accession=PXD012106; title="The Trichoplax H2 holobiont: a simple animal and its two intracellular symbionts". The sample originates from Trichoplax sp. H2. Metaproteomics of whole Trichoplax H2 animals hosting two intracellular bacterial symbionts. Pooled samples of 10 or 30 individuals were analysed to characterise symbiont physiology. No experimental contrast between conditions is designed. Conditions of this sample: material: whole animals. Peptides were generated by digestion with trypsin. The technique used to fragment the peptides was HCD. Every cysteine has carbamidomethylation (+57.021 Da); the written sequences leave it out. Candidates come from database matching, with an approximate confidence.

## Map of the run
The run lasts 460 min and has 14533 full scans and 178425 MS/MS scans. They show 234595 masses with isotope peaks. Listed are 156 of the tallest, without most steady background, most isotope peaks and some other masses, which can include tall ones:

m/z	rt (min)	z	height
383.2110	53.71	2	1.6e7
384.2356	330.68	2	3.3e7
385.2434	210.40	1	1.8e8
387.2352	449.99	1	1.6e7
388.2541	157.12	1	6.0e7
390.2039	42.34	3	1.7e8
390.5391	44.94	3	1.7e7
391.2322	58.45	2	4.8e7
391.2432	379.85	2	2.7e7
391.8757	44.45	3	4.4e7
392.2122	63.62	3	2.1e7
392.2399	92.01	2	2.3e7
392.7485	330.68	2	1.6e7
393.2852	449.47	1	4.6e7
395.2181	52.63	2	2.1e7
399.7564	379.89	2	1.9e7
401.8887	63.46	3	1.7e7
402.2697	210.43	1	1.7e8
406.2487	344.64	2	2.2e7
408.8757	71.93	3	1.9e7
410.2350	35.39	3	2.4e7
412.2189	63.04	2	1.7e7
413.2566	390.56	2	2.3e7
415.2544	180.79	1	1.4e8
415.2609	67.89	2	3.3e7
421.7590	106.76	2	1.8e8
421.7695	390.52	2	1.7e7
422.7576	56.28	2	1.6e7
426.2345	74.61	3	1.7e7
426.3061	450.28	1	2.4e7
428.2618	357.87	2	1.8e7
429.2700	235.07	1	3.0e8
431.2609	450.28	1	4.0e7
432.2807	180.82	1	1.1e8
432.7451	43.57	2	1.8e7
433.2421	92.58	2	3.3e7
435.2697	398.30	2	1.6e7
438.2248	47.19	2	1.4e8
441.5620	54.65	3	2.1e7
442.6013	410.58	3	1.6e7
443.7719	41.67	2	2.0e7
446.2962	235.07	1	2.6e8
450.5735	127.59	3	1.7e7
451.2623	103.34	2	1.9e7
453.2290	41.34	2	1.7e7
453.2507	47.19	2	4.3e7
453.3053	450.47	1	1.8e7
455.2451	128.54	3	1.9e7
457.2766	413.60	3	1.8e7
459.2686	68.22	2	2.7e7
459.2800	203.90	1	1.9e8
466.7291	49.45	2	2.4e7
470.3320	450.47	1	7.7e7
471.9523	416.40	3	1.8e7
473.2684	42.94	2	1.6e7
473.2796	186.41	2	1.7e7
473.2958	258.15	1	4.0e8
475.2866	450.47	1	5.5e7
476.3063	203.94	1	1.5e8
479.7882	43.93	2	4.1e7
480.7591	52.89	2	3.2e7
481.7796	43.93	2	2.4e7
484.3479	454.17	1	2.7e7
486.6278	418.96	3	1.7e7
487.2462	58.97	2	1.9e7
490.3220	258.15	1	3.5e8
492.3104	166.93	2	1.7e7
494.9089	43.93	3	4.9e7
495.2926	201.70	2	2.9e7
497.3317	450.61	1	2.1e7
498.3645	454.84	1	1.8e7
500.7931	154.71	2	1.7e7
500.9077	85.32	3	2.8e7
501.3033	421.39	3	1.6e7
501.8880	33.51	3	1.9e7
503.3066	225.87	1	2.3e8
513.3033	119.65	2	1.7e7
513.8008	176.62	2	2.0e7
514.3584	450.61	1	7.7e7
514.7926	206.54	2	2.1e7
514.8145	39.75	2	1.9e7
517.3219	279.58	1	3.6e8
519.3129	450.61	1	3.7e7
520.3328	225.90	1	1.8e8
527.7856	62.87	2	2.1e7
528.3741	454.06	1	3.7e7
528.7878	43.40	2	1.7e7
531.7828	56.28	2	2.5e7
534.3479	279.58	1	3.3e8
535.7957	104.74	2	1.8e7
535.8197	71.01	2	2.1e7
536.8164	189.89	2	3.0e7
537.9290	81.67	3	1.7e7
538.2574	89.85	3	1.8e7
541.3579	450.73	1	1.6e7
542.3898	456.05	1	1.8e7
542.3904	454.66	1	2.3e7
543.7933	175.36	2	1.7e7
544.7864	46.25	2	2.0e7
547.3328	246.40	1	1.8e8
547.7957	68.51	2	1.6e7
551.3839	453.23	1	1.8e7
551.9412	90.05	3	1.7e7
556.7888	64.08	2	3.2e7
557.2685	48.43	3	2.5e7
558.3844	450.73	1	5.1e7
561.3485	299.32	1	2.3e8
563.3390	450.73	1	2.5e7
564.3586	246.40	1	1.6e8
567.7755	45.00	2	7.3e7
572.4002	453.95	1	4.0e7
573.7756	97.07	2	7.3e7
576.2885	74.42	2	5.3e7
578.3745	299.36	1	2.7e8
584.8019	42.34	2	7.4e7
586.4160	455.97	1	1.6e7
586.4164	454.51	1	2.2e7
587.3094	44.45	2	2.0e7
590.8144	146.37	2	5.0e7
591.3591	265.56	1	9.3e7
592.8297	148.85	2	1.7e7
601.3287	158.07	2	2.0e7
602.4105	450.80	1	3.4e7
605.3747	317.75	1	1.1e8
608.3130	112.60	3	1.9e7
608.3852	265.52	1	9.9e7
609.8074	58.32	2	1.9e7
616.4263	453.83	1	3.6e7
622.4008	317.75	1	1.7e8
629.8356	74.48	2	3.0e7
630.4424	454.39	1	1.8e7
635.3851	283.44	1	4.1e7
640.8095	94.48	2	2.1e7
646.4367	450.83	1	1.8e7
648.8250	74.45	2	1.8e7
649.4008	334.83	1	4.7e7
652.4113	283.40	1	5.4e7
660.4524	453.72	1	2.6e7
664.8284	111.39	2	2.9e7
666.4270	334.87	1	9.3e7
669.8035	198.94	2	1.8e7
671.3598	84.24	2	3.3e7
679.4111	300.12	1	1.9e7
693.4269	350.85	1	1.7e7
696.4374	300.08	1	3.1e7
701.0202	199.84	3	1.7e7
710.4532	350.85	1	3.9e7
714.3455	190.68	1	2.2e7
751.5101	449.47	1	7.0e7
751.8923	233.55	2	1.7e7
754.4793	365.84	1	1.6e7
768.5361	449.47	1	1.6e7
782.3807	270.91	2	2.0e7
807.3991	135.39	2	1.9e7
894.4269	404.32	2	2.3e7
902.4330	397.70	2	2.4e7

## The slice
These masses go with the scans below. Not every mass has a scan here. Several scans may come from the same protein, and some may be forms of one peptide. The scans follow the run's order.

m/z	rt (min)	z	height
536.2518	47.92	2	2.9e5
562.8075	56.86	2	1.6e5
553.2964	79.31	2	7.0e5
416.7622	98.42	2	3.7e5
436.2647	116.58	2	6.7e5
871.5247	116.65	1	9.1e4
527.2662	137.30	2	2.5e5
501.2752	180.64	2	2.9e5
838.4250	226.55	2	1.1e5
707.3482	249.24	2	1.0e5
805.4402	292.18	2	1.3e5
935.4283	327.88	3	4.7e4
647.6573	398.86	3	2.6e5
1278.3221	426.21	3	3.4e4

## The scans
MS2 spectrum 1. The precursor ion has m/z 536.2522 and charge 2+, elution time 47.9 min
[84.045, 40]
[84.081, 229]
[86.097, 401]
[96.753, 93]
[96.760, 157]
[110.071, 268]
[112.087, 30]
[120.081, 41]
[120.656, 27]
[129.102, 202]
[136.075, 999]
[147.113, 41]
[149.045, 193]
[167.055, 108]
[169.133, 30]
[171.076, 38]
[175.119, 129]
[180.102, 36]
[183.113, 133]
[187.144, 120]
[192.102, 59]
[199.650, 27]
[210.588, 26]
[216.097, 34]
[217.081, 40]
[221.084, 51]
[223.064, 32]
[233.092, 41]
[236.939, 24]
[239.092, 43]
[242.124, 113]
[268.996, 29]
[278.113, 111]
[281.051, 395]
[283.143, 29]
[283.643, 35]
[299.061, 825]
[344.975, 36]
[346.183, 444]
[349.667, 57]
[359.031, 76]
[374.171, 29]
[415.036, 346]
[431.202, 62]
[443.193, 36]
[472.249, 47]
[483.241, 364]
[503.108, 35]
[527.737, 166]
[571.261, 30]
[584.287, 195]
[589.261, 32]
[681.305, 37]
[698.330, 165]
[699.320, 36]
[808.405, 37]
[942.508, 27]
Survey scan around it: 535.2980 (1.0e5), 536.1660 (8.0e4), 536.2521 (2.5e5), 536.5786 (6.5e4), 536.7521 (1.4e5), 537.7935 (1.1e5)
Ion assignments: y1 +R = 175.119, y3 +GN = 346.183, y4 +H = 483.241, y4(2+) = 242.124, y5 +T = 584.287, y6 +N = 698.330, y6(2+) = 349.667, y7(2+) +Y = 431.202, b3 +[Gln->pyro-Glu]-QVY = 374.171, b5 +NT = 589.261, y5-18(2+) = 283.643, y6-17 = 681.305, a1 = 84.045, a2 = 183.113, precursor-17(2+) = 527.737, NT internal = 216.097, YN internal = 278.113, Imm-H = 110.071, Imm-R-17 = 112.087, Imm-Y = 136.075
Suggested sequence: [Gln->pyro-Glu]-QVYNTHGNR 0.99

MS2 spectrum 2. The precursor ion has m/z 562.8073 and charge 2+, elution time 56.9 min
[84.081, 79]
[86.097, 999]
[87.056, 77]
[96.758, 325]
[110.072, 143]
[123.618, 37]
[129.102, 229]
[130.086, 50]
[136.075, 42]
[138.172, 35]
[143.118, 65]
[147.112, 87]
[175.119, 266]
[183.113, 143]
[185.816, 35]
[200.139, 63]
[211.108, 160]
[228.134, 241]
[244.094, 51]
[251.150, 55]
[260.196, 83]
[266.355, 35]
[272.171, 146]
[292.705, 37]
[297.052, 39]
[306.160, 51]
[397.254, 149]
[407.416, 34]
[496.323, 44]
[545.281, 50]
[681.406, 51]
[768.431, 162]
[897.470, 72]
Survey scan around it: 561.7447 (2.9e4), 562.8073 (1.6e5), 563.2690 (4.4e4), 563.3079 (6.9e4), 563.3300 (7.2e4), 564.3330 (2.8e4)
Ion assignments: y1 +K = 147.112, y2 +L = 260.196, y3 +H = 397.254, y4 +V = 496.323, y6 +NA = 681.406, y7 +S = 768.431, y8 +E = 897.470, b2 +LN = 228.134, y1-18 = 129.102, y1-17 = 130.086, b2-17 = 211.108, a2 = 200.139, NE internal = 244.094, HL internal = 251.150, Imm-K-17 = 84.081, Imm-L/I = 86.097, Imm-N = 87.056, Imm-H = 110.072
Suggested sequence: LNESNAVHLK 0.99

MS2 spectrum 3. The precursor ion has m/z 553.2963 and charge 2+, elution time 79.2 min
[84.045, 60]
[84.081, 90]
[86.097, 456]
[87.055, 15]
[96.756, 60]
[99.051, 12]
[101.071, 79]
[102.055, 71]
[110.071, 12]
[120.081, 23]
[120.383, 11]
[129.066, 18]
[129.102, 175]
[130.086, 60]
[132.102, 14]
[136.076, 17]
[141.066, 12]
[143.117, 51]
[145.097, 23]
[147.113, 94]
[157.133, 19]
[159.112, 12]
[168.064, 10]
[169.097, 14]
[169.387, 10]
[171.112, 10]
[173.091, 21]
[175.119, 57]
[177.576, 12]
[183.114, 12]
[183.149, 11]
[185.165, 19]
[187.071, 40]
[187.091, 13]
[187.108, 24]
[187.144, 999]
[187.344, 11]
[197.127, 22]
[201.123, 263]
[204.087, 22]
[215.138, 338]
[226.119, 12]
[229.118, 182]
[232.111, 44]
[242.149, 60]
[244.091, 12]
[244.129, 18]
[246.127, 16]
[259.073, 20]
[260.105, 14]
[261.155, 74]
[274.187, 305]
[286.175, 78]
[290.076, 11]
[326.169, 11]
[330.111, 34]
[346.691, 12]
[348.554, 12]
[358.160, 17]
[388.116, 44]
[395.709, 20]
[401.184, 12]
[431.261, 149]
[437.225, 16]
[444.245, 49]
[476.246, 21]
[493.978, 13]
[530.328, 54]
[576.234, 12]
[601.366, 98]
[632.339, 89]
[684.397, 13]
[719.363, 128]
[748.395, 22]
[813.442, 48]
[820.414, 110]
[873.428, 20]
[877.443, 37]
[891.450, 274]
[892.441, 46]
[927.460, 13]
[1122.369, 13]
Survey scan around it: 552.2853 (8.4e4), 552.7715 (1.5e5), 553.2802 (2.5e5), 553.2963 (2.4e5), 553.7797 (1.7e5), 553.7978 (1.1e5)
Ion assignments: y1 +R = 175.119, y2 +V = 274.187, y4 +SD = 476.246, y6 +GV = 632.339, y7 +S = 719.363, y8 +T = 820.414, y9 +A = 891.450, b2 +TI = 215.138, b3 +A = 286.175, y9-18(2+) = 437.225, b2-18 = 197.127, a2 = 187.144, AT-28 internal = 145.097, VS-28 internal = 159.112, VS-18 internal = 169.097, AT internal = 173.091, VS internal = 187.108, SGV-18 internal = 226.119, SGV internal = 244.129, Imm-L/I = 86.097
Suggested sequence: TIATSGVSDVR 0.99
Probable co-eluting peptide: VEEM[Oxidation]AVGLNK, charge 2, m/z 553.28; its peaks: y1 = 147.113, b2 = 229.118, y2 = 261.155, b3 = 358.160, y4 = 431.261, y5 = 530.328, b5 = 576.234, y6 = 601.366, y7 = 748.395, y8 = 877.443

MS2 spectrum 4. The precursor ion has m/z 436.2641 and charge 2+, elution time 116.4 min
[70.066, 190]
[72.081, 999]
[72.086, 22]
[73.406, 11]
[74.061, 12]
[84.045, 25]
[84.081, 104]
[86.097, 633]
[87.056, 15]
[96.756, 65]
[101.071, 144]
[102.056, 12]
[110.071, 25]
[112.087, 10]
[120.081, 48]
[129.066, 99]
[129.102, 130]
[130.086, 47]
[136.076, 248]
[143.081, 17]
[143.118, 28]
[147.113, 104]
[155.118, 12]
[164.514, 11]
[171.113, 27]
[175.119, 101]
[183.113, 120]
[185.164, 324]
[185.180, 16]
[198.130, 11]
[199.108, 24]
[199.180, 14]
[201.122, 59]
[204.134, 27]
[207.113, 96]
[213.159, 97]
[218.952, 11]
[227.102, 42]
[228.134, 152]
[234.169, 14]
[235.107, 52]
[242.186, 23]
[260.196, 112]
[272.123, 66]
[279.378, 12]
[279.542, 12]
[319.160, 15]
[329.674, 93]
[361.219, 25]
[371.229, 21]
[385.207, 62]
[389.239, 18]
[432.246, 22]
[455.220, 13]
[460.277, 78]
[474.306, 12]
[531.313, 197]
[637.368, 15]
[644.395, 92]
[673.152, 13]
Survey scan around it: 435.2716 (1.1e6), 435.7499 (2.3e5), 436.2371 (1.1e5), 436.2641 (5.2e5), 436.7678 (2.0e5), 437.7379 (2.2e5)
Ion assignments: y1 +K = 147.113, y2 +L = 260.196, y3 +E = 389.239, y4 +A = 460.277, y5 +A = 531.313, y6 +L = 644.395, b2 +GA = 129.066, b3 +V = 228.134, y1-18 = 129.102, y1-17 = 130.086, y2-18 = 242.186, y3-18 = 371.229, a2 = 101.071, AA internal = 143.081, AV-28 internal = 143.118, AV internal = 171.113, VL-28 internal = 185.164, VL internal = 213.159, AAE internal = 272.123, LAAE internal = 385.207, Imm-V = 72.081, Imm-E-18 = 84.045, Imm-K-17 = 84.081, Imm-L/I = 86.097, Imm-E = 102.056
Suggested sequence: GAVLAAELK 0.99

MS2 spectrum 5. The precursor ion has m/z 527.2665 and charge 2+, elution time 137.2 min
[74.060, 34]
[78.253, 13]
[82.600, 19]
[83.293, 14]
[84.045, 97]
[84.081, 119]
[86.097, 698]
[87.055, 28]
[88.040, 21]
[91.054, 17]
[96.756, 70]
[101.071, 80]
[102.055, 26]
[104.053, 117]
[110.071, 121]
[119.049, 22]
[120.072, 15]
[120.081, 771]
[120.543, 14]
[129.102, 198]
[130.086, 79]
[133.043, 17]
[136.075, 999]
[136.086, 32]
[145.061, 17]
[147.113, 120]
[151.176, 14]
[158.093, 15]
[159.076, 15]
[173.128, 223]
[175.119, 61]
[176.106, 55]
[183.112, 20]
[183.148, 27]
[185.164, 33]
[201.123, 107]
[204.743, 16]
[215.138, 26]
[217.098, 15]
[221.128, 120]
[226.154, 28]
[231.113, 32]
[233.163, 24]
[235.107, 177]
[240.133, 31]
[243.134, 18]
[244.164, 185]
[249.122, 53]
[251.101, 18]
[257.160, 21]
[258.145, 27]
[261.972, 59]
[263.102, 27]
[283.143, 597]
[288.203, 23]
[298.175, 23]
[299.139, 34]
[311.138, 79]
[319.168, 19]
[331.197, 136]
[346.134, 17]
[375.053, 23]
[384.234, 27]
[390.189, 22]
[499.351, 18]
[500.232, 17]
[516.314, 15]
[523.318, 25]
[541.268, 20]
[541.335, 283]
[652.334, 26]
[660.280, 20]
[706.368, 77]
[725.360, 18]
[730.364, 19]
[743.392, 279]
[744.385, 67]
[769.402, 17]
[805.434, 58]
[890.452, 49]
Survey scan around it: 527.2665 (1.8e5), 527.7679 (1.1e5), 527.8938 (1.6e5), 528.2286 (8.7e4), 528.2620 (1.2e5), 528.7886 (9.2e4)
Ion assignments: y1 +K = 147.113, y2 +P = 244.164, y3 +S = 331.197, y5 +PI = 541.335, y7 +SD = 743.392, y8 +F = 890.452, b2 +YF = 311.138, y1-18 = 129.102, y1-17 = 130.086, y2-18 = 226.154, y5-18 = 523.318, a2 = 283.143, IS-28 internal = 173.128, IS-18 internal = 183.112, IS internal = 201.123, FS-18 internal = 217.098, FS internal = 235.107, PIS internal = 298.175, Imm-K-17 = 84.081, Imm-L/I = 86.097, Imm-D = 88.040, Imm-F = 120.081, Imm-Y = 136.075
Suggested sequence: YFSDPISPK 0.99

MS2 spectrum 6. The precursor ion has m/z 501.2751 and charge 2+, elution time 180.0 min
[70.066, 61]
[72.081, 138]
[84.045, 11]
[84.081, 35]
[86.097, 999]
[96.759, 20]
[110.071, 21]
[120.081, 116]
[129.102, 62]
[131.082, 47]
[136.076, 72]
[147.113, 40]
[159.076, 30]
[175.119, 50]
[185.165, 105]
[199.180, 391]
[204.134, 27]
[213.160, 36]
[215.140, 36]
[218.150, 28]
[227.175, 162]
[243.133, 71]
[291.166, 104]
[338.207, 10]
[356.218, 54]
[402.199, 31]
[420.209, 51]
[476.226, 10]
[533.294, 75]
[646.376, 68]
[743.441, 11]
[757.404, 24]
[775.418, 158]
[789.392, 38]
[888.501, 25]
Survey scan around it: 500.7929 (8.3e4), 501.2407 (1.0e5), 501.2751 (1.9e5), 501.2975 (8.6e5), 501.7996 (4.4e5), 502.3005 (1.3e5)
Ion assignments: -
Suggested sequence: unassigned

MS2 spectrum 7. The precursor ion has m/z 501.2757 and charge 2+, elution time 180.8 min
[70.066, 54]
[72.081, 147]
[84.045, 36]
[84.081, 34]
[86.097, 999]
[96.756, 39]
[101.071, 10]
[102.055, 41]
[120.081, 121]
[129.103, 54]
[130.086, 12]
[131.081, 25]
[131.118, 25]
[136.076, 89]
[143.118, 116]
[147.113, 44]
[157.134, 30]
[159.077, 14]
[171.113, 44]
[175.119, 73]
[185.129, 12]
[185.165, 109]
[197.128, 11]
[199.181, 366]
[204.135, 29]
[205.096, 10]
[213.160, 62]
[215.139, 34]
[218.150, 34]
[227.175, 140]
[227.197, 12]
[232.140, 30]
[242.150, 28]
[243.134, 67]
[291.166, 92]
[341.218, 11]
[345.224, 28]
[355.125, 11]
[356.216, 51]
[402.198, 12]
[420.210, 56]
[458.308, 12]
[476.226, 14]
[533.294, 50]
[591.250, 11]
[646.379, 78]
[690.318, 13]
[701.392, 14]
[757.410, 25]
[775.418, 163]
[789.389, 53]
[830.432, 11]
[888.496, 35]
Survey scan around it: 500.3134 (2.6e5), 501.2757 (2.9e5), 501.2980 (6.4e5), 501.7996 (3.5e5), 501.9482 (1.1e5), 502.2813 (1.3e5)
Ion assignments: y1 +R = 175.119, y3 +WD = 476.226, y4 +D = 591.250, y5 +V = 690.318, y6 +V = 789.389, b2 +VI = 213.160, a2 = 185.165, Imm-V = 72.081, Imm-L/I = 86.097
Suggested sequence: VIVVDWDR 0.70

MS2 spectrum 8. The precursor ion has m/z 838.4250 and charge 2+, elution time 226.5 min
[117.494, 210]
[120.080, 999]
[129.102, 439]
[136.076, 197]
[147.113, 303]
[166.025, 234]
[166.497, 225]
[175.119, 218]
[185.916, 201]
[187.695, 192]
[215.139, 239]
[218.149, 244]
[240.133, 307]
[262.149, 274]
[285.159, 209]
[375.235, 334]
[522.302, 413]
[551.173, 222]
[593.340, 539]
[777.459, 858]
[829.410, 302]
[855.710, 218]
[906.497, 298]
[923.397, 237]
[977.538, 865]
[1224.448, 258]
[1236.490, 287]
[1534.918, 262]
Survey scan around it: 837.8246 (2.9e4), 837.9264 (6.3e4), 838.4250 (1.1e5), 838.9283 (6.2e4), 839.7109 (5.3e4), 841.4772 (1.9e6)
Ion assignments: -
Suggested sequence: unknown

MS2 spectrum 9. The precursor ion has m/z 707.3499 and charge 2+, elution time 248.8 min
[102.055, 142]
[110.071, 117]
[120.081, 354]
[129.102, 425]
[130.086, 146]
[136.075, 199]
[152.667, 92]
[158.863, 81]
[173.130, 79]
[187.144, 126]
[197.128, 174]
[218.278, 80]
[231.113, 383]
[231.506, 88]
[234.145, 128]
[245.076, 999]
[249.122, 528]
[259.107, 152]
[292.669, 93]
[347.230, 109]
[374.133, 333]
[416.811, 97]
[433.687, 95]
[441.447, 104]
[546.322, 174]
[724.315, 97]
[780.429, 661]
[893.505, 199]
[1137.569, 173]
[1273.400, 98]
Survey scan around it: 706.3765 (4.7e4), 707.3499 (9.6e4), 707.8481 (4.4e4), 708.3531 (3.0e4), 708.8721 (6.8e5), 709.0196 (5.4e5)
Ion assignments: y2 +SK = 234.145, y3 +L = 347.230, y5 +AQ = 546.322, y7 +SF = 780.429, y8 +I = 893.505, y10 +DE = 1137.569, y1-18 = 129.102, y1-17 = 130.086, b2-18 = 259.107, b3-18 = 374.133, a1 = 102.055, a2 = 249.122, DE internal = 245.076, Imm-F = 120.081
Suggested sequence: EFDEISFAQLSK 0.99

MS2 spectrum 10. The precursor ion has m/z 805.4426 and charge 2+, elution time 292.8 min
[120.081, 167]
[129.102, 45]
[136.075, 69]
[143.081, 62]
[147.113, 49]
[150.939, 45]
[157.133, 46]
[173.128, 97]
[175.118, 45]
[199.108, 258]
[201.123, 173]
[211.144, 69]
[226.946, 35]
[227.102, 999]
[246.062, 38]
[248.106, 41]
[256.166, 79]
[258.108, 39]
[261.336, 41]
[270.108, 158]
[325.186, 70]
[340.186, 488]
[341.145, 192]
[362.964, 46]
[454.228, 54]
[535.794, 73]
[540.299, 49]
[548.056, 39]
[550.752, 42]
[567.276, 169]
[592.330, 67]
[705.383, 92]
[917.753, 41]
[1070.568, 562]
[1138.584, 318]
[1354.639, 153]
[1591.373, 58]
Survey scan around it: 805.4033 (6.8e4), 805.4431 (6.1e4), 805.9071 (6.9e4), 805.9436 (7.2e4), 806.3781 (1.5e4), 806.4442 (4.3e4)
Ion assignments: -
Suggested sequence: no reliable match

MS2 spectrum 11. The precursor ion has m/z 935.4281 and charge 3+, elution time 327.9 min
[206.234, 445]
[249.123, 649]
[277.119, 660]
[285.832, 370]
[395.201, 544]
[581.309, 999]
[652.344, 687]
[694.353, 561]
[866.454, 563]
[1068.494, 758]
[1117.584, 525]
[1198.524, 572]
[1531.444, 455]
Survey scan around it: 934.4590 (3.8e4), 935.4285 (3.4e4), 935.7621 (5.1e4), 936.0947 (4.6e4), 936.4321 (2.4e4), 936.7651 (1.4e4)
Ion assignments: y3 +GYR = 395.201, y5 +SV = 581.309, y6 +A = 652.344, y8 +DV = 866.454, y10 +DS = 1068.494, b2 +FE = 277.119, a2 = 249.123
Suggested sequence: FEFDKPNPFVQEEEDSDVASVGYR 0.90

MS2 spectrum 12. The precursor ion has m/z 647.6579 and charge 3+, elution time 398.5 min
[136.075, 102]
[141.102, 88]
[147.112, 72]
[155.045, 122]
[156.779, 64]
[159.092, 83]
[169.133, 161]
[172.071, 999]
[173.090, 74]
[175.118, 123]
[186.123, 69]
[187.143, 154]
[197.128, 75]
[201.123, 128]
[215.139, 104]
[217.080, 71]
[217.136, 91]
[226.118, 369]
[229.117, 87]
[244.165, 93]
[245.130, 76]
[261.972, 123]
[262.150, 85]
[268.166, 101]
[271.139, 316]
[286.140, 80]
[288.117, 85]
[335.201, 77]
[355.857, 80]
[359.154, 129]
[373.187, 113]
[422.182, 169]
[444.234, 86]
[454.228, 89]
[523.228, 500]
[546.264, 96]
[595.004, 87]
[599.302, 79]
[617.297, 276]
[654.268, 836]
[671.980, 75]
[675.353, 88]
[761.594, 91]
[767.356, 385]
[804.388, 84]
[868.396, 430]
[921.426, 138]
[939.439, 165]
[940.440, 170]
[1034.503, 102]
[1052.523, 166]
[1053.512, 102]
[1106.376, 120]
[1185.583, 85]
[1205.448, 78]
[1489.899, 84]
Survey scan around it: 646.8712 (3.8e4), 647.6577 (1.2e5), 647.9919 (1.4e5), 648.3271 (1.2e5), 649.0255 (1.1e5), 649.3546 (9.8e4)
Ion assignments: y1 +R = 175.118, y2 +S = 262.150, y3 +C = 422.182, y4 +T = 523.228, y5 +M = 654.268, y6 +L = 767.356, y7 +T = 868.396, y8 +A = 939.439, y9 +I = 1052.523, b2 +GN = 172.071, b3 +V = 271.139, y8-18 = 921.426, y9-18 = 1034.503, b2-17 = 155.045, AT internal = 173.090, TL-28 internal = 187.143, TL-18 internal = 197.128, TL internal = 215.139, TD internal = 217.080, LM-28 internal = 217.136, LM internal = 245.130, ATD internal = 288.117, ATDA internal = 359.154, y8 isotope = 940.440
Suggested sequence: GNVFATDAIIATLMTCSR 0.99

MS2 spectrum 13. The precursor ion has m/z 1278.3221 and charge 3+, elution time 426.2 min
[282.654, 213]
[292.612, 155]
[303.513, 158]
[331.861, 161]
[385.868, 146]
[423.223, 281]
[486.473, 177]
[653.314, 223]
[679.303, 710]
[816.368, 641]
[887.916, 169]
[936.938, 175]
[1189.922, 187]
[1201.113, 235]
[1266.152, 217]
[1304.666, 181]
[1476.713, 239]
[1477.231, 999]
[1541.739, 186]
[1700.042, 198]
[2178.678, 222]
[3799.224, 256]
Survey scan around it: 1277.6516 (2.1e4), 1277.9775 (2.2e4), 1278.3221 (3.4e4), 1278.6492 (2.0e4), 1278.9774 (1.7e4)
Ion assignments: y5 = 679.303, y6 +H = 816.368, y20(2+) = 1201.113, y24(2+) = 1476.713, LPDP internal = 423.223, PDPLTE internal = 653.314
Suggested sequence: LLPDPLTEPYYQPPYTLVLEMTDILVHPEYDR selected as M+2 0.35 or LLPDPLTEPYYQ[Deamidated]PPYTLVLEMTDILVHPEYDR selected as M+1 0.20

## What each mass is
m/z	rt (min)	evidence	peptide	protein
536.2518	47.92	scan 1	[Gln->pyro-Glu]-QVYNTHGNR	Eukaryotic translation initiation factor 3 subunit D (B3RPZ1)
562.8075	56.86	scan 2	LNESNAVHLK	Mitochondrial import inner membrane translocase subunit TIM50 (B3S0K7)
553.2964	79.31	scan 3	TIATSGVSDVR	Mitochondrial import inner membrane translocase subunit TIM50 (B3S0K7)
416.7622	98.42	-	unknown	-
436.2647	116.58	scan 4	GAVLAAELK	Eukaryotic translation initiation factor 3 subunit D (B3RPZ1)
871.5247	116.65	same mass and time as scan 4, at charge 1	GAVLAAELK	Eukaryotic translation initiation factor 3 subunit D (B3RPZ1)
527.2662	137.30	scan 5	YFSDPISPK	Mitochondrial import inner membrane translocase subunit TIM50 (B3S0K7)
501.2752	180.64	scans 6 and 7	VIVVDWDR (uncertain)	Mitochondrial import inner membrane translocase subunit TIM50 (B3S0K7), if the peptide is right
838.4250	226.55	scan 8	unknown	-
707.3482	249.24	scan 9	EFDEISFAQLSK	Eukaryotic translation initiation factor 3 subunit D (B3RPZ1)
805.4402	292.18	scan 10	unknown	-
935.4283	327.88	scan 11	FEFDKPNPFVQEEEDSDVASVGYR	Eukaryotic translation initiation factor 3 subunit D (B3RPZ1)
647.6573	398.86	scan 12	GNVFATDAIIATLMTCSR	Eukaryotic translation initiation factor 3 subunit D (B3RPZ1)
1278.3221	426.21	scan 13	LLPDPLTEPYYQPPYTLVLEMTDILVHPEYDR selected as M+2 (only a guess)	Mitochondrial import inner membrane translocase subunit TIM50 (B3S0K7), if the peptide is right

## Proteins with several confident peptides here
- Scans 1, 4, 9, 11 and 12: 5 peptides of Eukaryotic translation initiation factor 3 subunit D (TRIADDRAFT_20515, B3RPZ1, Trichoplax adhaerens). These scans cover residues 110-118, 172-183, 244-261, 335-358 and 421-429 of its 549 residues.
- Scans 2, 3 and 5: 3 peptides of Mitochondrial import inner membrane translocase subunit TIM50 (TRIADDRAFT_26300, B3S0K7, Trichoplax adhaerens). These scans cover residues 2-10, 134-143 and 163-173 of its 246 residues. Scans 7 and 13 may belong here too.